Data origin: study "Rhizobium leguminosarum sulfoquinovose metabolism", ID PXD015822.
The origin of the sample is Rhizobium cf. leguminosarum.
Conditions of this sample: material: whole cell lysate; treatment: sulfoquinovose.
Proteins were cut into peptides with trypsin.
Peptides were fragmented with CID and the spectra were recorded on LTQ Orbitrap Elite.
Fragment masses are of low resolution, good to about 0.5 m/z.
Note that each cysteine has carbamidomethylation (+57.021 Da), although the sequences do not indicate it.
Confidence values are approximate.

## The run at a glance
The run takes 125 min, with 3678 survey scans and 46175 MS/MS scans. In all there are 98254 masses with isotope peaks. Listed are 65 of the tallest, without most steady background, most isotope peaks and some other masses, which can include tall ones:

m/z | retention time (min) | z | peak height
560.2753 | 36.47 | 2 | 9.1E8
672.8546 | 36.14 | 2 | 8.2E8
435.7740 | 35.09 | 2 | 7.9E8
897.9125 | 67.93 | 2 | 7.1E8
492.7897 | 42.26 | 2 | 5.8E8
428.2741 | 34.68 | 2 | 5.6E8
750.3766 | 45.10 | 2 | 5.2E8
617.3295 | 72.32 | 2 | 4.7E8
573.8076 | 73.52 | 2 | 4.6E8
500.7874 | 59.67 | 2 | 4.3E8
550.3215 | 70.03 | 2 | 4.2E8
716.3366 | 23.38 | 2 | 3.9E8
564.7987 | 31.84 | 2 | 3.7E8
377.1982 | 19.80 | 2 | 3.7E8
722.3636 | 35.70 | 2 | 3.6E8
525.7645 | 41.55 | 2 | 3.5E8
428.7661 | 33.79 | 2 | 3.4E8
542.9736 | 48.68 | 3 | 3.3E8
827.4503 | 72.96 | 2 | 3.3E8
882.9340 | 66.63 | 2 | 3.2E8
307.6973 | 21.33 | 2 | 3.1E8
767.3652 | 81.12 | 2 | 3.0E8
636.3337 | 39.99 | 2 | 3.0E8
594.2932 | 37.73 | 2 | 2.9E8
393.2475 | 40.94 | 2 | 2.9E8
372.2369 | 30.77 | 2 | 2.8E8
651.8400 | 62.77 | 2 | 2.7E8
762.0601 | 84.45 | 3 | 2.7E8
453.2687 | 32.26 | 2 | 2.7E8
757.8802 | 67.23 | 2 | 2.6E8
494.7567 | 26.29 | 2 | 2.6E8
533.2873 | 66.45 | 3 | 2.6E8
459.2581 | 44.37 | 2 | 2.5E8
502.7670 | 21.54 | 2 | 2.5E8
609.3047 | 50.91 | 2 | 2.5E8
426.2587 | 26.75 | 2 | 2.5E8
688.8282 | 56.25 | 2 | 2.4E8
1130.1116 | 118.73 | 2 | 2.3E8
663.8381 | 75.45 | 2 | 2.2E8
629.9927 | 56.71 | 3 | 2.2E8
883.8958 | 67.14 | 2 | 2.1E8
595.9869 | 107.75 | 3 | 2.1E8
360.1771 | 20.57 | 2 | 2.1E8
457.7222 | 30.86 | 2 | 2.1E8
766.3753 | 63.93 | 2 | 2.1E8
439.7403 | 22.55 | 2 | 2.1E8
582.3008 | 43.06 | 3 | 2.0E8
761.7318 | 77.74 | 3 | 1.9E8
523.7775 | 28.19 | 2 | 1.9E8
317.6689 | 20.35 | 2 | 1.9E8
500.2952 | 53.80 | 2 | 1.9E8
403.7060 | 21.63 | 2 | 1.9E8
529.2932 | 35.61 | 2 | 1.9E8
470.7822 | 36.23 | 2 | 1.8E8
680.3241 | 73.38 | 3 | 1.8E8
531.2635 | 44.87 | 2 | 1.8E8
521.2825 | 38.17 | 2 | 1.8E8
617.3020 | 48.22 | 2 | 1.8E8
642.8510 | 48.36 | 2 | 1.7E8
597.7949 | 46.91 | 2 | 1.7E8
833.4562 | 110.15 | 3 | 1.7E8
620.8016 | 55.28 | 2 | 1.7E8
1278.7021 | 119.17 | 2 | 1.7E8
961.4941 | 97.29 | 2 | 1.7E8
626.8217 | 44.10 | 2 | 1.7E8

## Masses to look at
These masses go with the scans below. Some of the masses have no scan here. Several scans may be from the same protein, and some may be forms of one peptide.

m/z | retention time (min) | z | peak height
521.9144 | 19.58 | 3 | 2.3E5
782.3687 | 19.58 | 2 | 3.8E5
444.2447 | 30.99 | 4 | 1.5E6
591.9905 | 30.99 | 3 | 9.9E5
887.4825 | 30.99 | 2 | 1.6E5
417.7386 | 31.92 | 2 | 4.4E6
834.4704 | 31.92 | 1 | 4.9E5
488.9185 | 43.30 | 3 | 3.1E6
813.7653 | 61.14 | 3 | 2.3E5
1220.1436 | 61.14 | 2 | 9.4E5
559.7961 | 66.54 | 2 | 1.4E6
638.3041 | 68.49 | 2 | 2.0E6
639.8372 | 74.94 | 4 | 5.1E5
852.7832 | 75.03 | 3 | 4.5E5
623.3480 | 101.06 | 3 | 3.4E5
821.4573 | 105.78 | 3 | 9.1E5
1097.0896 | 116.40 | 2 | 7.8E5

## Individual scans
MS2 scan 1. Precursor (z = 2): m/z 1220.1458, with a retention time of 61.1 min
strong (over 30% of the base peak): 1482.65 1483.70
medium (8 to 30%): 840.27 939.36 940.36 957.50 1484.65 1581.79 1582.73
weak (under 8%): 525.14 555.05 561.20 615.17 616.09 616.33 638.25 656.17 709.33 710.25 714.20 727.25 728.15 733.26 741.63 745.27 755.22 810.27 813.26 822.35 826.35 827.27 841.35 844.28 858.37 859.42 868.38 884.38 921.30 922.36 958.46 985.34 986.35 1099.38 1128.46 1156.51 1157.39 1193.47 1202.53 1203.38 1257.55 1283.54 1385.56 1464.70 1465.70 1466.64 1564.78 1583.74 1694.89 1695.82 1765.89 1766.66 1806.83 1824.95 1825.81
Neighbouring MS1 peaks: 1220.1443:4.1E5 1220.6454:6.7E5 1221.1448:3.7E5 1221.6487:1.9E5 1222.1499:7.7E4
Peak assignments:
615.17 → y_6
714.20 → y_7 +V
884.38 → y_9 +GL
985.34 → y_10 +T
1156.51 → y_12 +GN
1257.55 → y_13 +T
1482.65 → y_15 +PQ
1581.79 → y_16 +V
1694.89 → y_17 +I
1765.89 → y_18 +A
745.27 → b_8
858.37 → b_9 +I
957.50 → b_10 +V
1824.95 → b_19
1464.70 → y_15-H2O
1465.70 → y_15-NH3
727.25 → b_8-H2O
840.27 → b_9-H2O
939.36 → b_10-H2O
616.09 → y_6 isotope
728.15 → b_8-H2O isotope
859.42 → b_9 isotope
940.36 → b_10-H2O isotope
958.46 → b_10 isotope
986.35 → y_10 isotope
1466.64 → y_15-NH3 isotope
1483.70 → y_15 isotope
1582.73 → y_16 isotope
1695.82 → y_17 isotope
1825.81 → b_19 isotope
Suggested sequence: LATETGTAIVPQTGNTGLVGGQTPR (confidence 99%)
Protein: FAD-binding oxidoreductase (HLI17_27580, A0A7Y2W8A3, Rhizobium laguerreae)

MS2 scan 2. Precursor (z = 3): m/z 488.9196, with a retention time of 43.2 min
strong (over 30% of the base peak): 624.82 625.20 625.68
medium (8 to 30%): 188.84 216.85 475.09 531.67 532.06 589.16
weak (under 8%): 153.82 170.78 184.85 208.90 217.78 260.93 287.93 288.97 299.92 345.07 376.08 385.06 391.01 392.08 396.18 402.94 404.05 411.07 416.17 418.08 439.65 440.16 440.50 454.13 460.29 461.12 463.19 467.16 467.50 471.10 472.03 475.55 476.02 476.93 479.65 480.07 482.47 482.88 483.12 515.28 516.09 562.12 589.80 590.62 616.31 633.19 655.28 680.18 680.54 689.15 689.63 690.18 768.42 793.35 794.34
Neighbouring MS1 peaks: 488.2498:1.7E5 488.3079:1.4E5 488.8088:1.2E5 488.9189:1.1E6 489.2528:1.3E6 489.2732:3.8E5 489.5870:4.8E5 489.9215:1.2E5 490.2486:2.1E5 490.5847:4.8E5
Peak assignments:
391.01 → y_6++
439.65 → y_7++ +P
475.09 → y_8++ +A
531.67 → y_9++ +L
624.82 → y_11++ +AD
216.85 → b_2 +SE
287.93 → b_3 +A
402.94 → b_4 +D
516.09 → b_5 +L
188.84 → a_2
589.16 → y_10++ or b_11++
Suggested sequence: SEADLAPHLIENR (confidence 99%)
Protein: FAD-binding oxidoreductase (HLI17_27580, A0A7Y2W8A3, Rhizobium laguerreae)

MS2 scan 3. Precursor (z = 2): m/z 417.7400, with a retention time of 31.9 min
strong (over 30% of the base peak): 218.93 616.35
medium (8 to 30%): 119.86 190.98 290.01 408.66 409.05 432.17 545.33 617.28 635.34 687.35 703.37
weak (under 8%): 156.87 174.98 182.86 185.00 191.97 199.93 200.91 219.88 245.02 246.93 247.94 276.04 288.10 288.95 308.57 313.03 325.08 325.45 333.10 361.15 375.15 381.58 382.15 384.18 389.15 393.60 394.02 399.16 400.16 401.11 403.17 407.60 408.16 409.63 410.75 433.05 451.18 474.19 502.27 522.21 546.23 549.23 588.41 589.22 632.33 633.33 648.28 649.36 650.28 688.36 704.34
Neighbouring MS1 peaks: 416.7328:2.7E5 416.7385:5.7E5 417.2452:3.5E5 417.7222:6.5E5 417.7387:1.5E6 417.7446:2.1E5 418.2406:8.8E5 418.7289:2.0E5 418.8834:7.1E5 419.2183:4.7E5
Peak assignments:
333.10 → y_3 +GEK
432.17 → y_4 +V
545.33 → y_5 +I
616.35 → y_6 +A
687.35 → y_7 +A
218.93 → b_2 +FA
290.01 → b_3 +A
403.17 → b_4 +I
502.27 → b_5 +V
688.36 → b_7 +GE
190.98 → a_2
375.15 → a_4
408.66 → p-H2O++
433.05 → y_4 isotope
546.23 → y_5 isotope
617.28 → y_6 isotope
Suggested sequence: FAAIVGEK (confidence 99%)
Protein: FAD-binding oxidoreductase (HLI17_27580, A0A7Y2W8A3, Rhizobium laguerreae)

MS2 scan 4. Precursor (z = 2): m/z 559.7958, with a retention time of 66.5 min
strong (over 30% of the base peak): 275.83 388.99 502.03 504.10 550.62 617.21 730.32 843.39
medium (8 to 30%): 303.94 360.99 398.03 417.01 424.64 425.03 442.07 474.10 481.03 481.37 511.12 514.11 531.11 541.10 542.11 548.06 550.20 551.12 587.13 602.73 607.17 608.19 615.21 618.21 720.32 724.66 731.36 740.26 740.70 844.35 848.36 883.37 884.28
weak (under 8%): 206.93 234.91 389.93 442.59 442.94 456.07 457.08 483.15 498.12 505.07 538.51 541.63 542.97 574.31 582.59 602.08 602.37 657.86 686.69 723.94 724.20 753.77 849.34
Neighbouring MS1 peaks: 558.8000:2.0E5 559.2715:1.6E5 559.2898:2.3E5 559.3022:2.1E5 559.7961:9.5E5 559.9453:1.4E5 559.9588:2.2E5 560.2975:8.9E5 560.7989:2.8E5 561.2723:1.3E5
Peak assignments:
303.94 → y_2 +ER
417.01 → y_3 +L
504.10 → y_4 +S
617.21 → y_5 +L
730.32 → y_6 +I
843.39 → y_7 +I
275.83 → b_2 +CD
388.99 → b_3 +I
502.03 → b_4 +I
615.21 → b_5 +L
360.99 → a_3
474.10 → a_4
550.62 → p-H2O++
389.93 → b_3 isotope
505.07 → y_4 isotope
618.21 → y_5 isotope
731.36 → y_6 isotope
844.35 → y_7 isotope
Suggested sequence: CDIILSLER (confidence 99%)
Protein: FAD-binding oxidoreductase (HLI17_27580, A0A7Y2W8A3, Rhizobium laguerreae)

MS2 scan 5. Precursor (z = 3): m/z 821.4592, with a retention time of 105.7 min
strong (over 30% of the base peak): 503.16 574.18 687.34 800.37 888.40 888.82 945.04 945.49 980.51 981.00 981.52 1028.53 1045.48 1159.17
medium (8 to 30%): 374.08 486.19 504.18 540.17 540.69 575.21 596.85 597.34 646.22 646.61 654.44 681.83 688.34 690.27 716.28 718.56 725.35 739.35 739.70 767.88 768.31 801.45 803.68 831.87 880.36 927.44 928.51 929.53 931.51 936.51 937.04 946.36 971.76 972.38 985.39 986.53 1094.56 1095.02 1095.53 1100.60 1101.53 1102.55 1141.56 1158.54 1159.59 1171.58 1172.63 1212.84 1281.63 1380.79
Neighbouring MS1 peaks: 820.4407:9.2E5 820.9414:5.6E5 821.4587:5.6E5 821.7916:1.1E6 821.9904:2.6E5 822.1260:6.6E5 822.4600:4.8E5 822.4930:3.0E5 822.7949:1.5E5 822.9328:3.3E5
Peak assignments:
374.08 → y_3 +VQK
503.16 → y_4 +E
574.18 → y_5 +A
687.34 → y_6 +L
800.37 → y_7 +I
928.51 → y_9 +GA
985.39 → y_10 +G
1100.60 → y_11 +D
1171.58 → y_12 +A
540.17 → b_10++
596.85 → b_11++ +L
646.61 → b_12++ +V
681.83 → b_13++ +A
739.35 → b_14++ +D
767.88 → b_15++ +G
831.87 → b_17++ +GA
888.82 → b_18++ +I
945.49 → b_19++ +L
1045.48 → b_21++ +AE
1095.02 → b_22++ +V
1158.54 → b_23++ +Q
486.19 → y_4-NH3
980.51 → b_9 or b_20++
504.18 → y_4 isotope
575.21 → y_5 isotope
688.34 → y_6 isotope
801.45 → y_7 isotope
929.53 → y_9 isotope
986.53 → y_10 isotope
1172.63 → y_12 isotope
Suggested sequence: IRDVDPVANVLVADGGAILAEVQK (confidence 99%)
Protein: FAD-binding oxidoreductase (HLI17_27580, A0A7Y2W8A3, Rhizobium laguerreae)

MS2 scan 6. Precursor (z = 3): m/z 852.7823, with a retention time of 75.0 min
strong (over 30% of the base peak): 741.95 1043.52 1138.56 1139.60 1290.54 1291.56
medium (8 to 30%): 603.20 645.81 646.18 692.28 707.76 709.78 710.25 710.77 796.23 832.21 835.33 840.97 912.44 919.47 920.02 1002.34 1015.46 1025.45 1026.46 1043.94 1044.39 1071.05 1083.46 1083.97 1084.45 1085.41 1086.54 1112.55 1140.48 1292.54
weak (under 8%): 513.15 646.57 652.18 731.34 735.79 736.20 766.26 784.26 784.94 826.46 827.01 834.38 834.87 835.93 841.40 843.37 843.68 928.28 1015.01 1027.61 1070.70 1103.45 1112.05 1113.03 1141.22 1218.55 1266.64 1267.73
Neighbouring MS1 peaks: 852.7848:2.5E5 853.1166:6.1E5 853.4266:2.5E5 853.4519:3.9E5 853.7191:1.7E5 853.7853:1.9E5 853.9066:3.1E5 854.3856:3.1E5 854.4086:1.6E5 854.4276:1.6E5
Peak assignments:
692.28 → y_6
1290.54 → y_12
645.81 → y_12++
709.78 → y_13++ +K
766.26 → y_14++ +L
928.28 → y_17++ +PLL
1015.46 → y_19++ +SS
1043.52 → y_20++ +G
1112.55 → y_21++ +H
741.95 → y_21+++
796.23 → y_22+++ +Y
912.44 → b_9
1025.45 → b_10 +L
1138.56 → b_11 +L
1266.64 → b_12 +K
1083.46 → b_21++
1026.46 → b_10 isotope
1139.60 → b_11 isotope
1267.73 → b_12 isotope
1291.56 → y_12 isotope
Suggested sequence: GLYHGSSPLLLKPGSVEEVSDIMK (confidence 99%)
Protein: FAD-binding oxidoreductase (HLI17_27580, A0A7Y2W8A3, Rhizobium laguerreae)

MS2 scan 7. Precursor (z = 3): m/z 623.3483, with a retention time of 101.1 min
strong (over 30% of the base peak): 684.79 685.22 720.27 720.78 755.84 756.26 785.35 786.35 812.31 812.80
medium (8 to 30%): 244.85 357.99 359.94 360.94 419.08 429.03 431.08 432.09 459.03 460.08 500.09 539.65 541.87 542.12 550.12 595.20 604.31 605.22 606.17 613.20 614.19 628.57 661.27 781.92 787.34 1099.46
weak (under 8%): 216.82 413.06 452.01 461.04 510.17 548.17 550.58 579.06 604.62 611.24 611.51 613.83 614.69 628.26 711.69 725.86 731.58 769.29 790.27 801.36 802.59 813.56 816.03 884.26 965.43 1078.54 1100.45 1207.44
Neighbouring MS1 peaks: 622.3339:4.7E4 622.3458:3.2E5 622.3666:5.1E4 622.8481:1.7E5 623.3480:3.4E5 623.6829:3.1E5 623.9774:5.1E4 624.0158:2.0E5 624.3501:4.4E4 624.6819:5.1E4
Peak assignments:
419.08 → y_3 +LMR
548.17 → y_4 +E
661.27 → y_5 +I
790.27 → y_6 +E
452.01 → y_7++ +I
1099.46 → y_9 +PV
550.12 → y_9++
628.57 → y_10++ +R
684.79 → y_11++ +I
720.27 → y_12++ +A
755.84 → y_13++ +A
812.31 → y_14++ +L
244.85 → b_2 +DE
357.99 → b_3 +L
429.03 → b_4 +A
500.09 → b_5 +A
613.20 → b_6 +I
769.29 → b_7 +R
965.43 → b_9 +PV
1078.54 → b_10 +I
539.65 → b_10++
1207.44 → b_11 +E
604.31 → b_11++
781.92 → b_14++ +IEL
541.87 → y_14+++ or y_9-NH3++
595.20 → b_6-H2O or b_11-H2O++
1100.45 → y_9 isotope
Suggested sequence: DELAAIRPVIEIELMR (confidence 99%)
Protein: FAD-binding oxidoreductase (HLI17_27580, A0A7Y2W8A3, Rhizobium laguerreae)

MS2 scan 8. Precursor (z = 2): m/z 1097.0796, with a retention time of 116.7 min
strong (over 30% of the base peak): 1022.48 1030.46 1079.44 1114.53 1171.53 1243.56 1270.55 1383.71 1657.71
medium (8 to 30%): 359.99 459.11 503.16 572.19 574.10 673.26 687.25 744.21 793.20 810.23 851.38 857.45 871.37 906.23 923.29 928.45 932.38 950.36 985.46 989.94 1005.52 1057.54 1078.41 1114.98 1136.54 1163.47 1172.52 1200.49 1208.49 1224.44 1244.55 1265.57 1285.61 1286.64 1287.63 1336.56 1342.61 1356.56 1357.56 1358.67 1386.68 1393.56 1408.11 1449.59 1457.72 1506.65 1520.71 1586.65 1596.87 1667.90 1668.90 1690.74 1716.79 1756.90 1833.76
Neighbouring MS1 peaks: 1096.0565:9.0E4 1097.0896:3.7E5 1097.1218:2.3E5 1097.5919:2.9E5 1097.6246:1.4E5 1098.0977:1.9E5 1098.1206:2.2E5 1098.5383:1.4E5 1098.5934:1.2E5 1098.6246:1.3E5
Relative to scan 5, this peptide measures about 269.21 Da lighter. Shared peaks include scan 5's y_4, y_5, y_6, y_9, y_10 and y_12.
Peak assignments:
503.16 → y_4
574.10 → y_5 +A
687.25 → y_6 +L
871.37 → y_8 +AI
928.45 → y_9 +G
985.46 → y_10 +G
1171.53 → y_12 +AD
1270.55 → y_13 +V
1383.71 → y_14 +L
1596.87 → y_16 +NV
1667.90 → y_17 +A
932.38 → y_19++ +PV
989.94 → y_20++ +D
810.23 → b_8
923.29 → b_9 +L
1022.48 → b_10 +V
1208.49 → b_12 +AD
1265.57 → b_13 +G
1393.56 → b_15 +GA
1506.65 → b_16 +I
1690.74 → b_18 +LA
1030.46 → y_21-H2O++
793.20 → b_8-NH3
1005.52 → b_10-NH3
1172.52 → y_12 isotope
1668.90 → y_17 isotope
Suggested sequence: DVDPVANVLVADGGAILAEVQK (confidence 90%)
Protein: FAD-binding oxidoreductase (HLI17_27580, A0A7Y2W8A3, Rhizobium laguerreae)

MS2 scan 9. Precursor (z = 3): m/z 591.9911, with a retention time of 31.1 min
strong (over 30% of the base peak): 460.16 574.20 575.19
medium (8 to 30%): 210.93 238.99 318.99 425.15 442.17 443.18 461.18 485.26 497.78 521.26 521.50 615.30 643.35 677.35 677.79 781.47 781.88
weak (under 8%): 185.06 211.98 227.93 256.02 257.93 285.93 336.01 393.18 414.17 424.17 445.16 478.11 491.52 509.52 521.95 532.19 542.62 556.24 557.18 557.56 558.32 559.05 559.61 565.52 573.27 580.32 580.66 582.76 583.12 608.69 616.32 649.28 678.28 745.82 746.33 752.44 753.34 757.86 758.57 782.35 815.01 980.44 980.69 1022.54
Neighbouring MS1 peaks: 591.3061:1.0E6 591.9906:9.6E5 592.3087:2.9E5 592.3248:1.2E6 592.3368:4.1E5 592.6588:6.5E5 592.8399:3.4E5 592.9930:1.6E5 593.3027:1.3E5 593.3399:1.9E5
Peak assignments:
445.16 → y_4
615.30 → y_6 +GI
752.44 → y_7 +H
677.35 → y_14++
497.78 → y_15+++ +H
781.88 → y_16++ +A
521.26 → y_16+++
1022.54 → b_11
580.32 → b_12++ +H
757.86 → b_16++
460.16 → b_5-H2O
461.18 → b_5-H2O isotope
616.32 → y_6 isotope
Suggested sequence: VLAHGGSISAEHGIGQLK (confidence 99%)
Protein: FAD-binding oxidoreductase (HLI17_27580, A0A7Y2W8A3, Rhizobium laguerreae)

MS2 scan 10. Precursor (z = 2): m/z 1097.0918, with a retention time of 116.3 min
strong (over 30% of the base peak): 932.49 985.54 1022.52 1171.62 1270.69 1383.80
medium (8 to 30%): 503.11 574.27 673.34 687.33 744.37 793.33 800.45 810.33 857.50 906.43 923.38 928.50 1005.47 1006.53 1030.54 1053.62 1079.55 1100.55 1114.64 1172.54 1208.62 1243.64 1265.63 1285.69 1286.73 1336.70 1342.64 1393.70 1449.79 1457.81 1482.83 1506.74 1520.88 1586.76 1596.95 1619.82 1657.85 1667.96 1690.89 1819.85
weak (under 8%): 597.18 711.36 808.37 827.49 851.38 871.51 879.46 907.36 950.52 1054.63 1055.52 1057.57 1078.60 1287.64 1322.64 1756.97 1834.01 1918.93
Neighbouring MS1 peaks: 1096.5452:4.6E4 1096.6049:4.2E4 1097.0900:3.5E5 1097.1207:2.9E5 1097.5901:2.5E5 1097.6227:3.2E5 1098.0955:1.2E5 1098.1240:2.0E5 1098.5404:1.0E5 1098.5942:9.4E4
Same precursor as scan 8 and at about the same time. Shared peaks include that scan's y_9, y_10, y_12, y_13, y_14, y_16, y_17 and y_19++.
Peak assignments:
503.11 → y_4
574.27 → y_5 +A
687.33 → y_6 +L
800.45 → y_7 +I
871.51 → y_8 +A
928.50 → y_9 +G
985.54 → y_10 +G
1100.55 → y_11 +D
1171.62 → y_12 +A
1270.69 → y_13 +V
1383.80 → y_14 +L
1482.83 → y_15 +V
1596.95 → y_16 +N
1667.96 → y_17 +A
932.49 → y_19++ +PV
597.18 → b_6
711.36 → b_7 +N
810.33 → b_8 +V
923.38 → b_9 +L
1022.52 → b_10 +V
1208.62 → b_12 +AD
1265.63 → b_13 +G
1322.64 → b_14 +G
1393.70 → b_15 +A
1506.74 → b_16 +I
1619.82 → b_17 +L
1690.89 → b_18 +A
1819.85 → b_19 +E
1918.93 → b_20 +V
1030.54 → y_21-H2O++
793.33 → b_8-NH3
906.43 → b_9-NH3
1005.47 → b_10-NH3
907.36 → b_9-NH3 isotope
1006.53 → b_10-NH3 isotope
1172.54 → y_12 isotope
Suggested sequence: DVDPVANVLVADGGAILAEVQK (confidence 99%)
Protein: FAD-binding oxidoreductase (HLI17_27580, A0A7Y2W8A3, Rhizobium laguerreae)

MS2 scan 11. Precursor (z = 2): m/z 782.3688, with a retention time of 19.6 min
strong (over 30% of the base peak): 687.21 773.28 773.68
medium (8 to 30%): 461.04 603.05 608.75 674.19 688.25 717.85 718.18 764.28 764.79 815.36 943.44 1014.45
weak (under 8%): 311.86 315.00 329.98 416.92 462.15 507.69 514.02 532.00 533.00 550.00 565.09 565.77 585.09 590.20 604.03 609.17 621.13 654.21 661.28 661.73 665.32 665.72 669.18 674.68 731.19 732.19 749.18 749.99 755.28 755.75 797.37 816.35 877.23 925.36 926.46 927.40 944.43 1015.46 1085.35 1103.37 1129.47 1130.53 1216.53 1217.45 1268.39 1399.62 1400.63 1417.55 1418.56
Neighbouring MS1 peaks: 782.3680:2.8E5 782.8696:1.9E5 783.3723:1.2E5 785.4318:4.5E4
Peak assignments:
461.04 → y_5
590.20 → y_6 +E
687.21 → y_7 +P
815.36 → y_8 +K
943.44 → y_9 +Q
1014.45 → y_10 +A
507.69 → y_10++
1129.47 → y_11 +D
1216.53 → y_12 +S
608.75 → y_12++
674.19 → y_13++ +M
717.85 → y_14++ +S
550.00 → b_5
621.13 → b_6 +A
749.18 → b_7 +Q
877.23 → b_8 +K
1103.37 → b_10 +PE
1217.45 → b_12 +GG
669.18 → y_7-H2O
797.37 → y_8-H2O
925.36 → y_9-H2O
926.46 → y_9-NH3
329.98 → b_3-H2O
532.00 → b_5-H2O
603.05 → b_6-H2O
731.19 → b_7-H2O
1085.35 → b_10-H2O
1399.62 → b_14-H2O
773.28 → p-H2O++
462.15 → y_5 isotope
533.00 → b_5-H2O isotope
604.03 → b_6-H2O isotope
688.25 → y_7 isotope
749.99 → b_7 isotope
816.35 → y_8 isotope
927.40 → y_9-NH3 isotope
944.43 → y_9 isotope
1015.46 → y_10 isotope
1130.53 → y_11 isotope
Suggested sequence: ESMSDAQKPEGGSIK (confidence 99%)
Protein: FAD-binding oxidoreductase (HLI17_27580, A0A7Y2W8A3, Rhizobium laguerreae)

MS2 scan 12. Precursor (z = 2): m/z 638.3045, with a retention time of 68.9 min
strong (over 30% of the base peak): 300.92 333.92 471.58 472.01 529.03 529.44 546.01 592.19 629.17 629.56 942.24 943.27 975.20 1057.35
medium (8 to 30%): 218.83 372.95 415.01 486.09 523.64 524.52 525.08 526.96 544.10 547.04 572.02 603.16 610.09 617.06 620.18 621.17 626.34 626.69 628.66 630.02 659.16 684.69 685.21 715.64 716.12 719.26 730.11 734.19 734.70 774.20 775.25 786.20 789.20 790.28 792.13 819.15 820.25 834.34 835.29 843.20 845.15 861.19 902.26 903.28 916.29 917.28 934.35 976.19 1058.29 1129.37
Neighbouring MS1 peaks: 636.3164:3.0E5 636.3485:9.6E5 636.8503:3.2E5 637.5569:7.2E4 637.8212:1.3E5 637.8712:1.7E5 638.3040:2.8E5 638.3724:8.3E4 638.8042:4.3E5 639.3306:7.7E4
Peak assignments:
300.92 → y_3 +PGK
415.01 → y_4 +N
546.01 → y_5 +M
659.16 → y_6 +I
774.20 → y_7 +D
845.15 → y_8 +A
942.24 → y_9 +P
471.58 → y_9++
1057.35 → y_10 +D
529.44 → y_10++
218.83 → b_2 +AF
333.92 → b_3 +D
617.06 → b_6 +PAD
730.11 → b_7 +I
861.19 → b_8 +M
975.20 → b_9 +N
1129.37 → b_11 +PG
843.20 → b_8-H2O
629.56 → p-H2O++
547.04 → y_5 isotope
775.25 → y_7 isotope
943.27 → y_9 isotope
976.19 → b_9 isotope
1058.29 → y_10 isotope
Suggested sequence: AFDPADIMNPGK (confidence 99%)
Protein: FAD-binding oxidoreductase (HLI17_27580, A0A7Y2W8A3, Rhizobium laguerreae)

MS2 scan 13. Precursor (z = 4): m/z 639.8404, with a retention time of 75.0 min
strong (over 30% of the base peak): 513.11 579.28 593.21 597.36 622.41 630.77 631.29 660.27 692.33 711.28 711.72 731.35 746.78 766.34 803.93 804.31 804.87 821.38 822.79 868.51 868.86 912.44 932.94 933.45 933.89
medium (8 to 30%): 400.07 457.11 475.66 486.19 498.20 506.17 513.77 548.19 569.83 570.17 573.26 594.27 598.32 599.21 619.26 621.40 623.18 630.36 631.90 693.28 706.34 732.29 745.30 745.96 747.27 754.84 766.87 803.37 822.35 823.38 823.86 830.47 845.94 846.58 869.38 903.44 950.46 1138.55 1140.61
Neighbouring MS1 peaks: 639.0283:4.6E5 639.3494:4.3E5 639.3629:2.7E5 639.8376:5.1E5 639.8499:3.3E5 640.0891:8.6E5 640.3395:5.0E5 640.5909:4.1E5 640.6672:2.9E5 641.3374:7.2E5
Same neutral mass as scan 6, in a different charge state and at about the same time. Shared peaks include scan 6's b_9, b_11, y_6 and y_14++.
Peak assignments:
506.17 → y_4
593.21 → y_5 +S
692.33 → y_6 +V
821.38 → y_7 +E
950.46 → y_8 +E
475.66 → y_8++
766.34 → y_14++
822.79 → y_15++ +L
619.26 → y_17+++ +PL
400.07 → b_8++
912.44 → b_9 +L
1138.55 → b_11 +LL
569.83 → b_11++
711.28 → b_14++ +KPG
803.93 → b_16++ +SV
868.86 → b_17++ +E
932.94 → b_18++ +E
803.37 → y_7-H2O
594.27 → y_5 isotope
693.28 → y_6 isotope
822.35 → y_7 isotope
Suggested sequence: GLYHGSSPLLLKPGSVEEVSDIMK (confidence 99%)
Protein: FAD-binding oxidoreductase (HLI17_27580, A0A7Y2W8A3, Rhizobium laguerreae)

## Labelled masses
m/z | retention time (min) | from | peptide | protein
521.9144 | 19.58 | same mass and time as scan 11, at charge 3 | ESMSDAQKPEGGSIK | FAD-binding oxidoreductase (A0A7Y2W8A3)
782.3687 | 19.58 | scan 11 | ESMSDAQKPEGGSIK | FAD-binding oxidoreductase (A0A7Y2W8A3)
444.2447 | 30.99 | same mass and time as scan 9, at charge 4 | VLAHGGSISAEHGIGQLK | FAD-binding oxidoreductase (A0A7Y2W8A3)
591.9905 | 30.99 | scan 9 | VLAHGGSISAEHGIGQLK | FAD-binding oxidoreductase (A0A7Y2W8A3)
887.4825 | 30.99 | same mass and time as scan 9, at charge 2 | VLAHGGSISAEHGIGQLK | FAD-binding oxidoreductase (A0A7Y2W8A3)
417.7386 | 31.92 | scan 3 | FAAIVGEK | FAD-binding oxidoreductase (A0A7Y2W8A3)
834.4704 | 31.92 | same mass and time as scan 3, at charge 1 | FAAIVGEK | FAD-binding oxidoreductase (A0A7Y2W8A3)
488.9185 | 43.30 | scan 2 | SEADLAPHLIENR | FAD-binding oxidoreductase (A0A7Y2W8A3)
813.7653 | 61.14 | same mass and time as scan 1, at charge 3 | LATETGTAIVPQTGNTGLVGGQTPR | FAD-binding oxidoreductase (A0A7Y2W8A3)
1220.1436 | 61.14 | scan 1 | LATETGTAIVPQTGNTGLVGGQTPR | FAD-binding oxidoreductase (A0A7Y2W8A3)
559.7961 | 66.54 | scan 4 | CDIILSLER | FAD-binding oxidoreductase (A0A7Y2W8A3)
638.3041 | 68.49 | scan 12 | AFDPADIMNPGK | FAD-binding oxidoreductase (A0A7Y2W8A3)
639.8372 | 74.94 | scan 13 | GLYHGSSPLLLKPGSVEEVSDIMK | FAD-binding oxidoreductase (A0A7Y2W8A3)
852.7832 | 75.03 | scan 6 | GLYHGSSPLLLKPGSVEEVSDIMK | FAD-binding oxidoreductase (A0A7Y2W8A3)
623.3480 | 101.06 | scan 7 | DELAAIRPVIEIELMR | FAD-binding oxidoreductase (A0A7Y2W8A3)
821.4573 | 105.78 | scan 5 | IRDVDPVANVLVADGGAILAEVQK | FAD-binding oxidoreductase (A0A7Y2W8A3)
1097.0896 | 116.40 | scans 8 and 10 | DVDPVANVLVADGGAILAEVQK | FAD-binding oxidoreductase (A0A7Y2W8A3)

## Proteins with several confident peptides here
- Scans 1, 2, 3, 4, 5, 6, 7, 8, 9, 10, 11, 12 and 13: 11 peptides of FAD-binding oxidoreductase (HLI17_27580, A0A7Y2W8A3, Rhizobium laguerreae). These scans cover residues 14-21, 26-87, 91-99, 103-126, 337-351, 422-439, 441-456 and 461-472 of its 478 residues.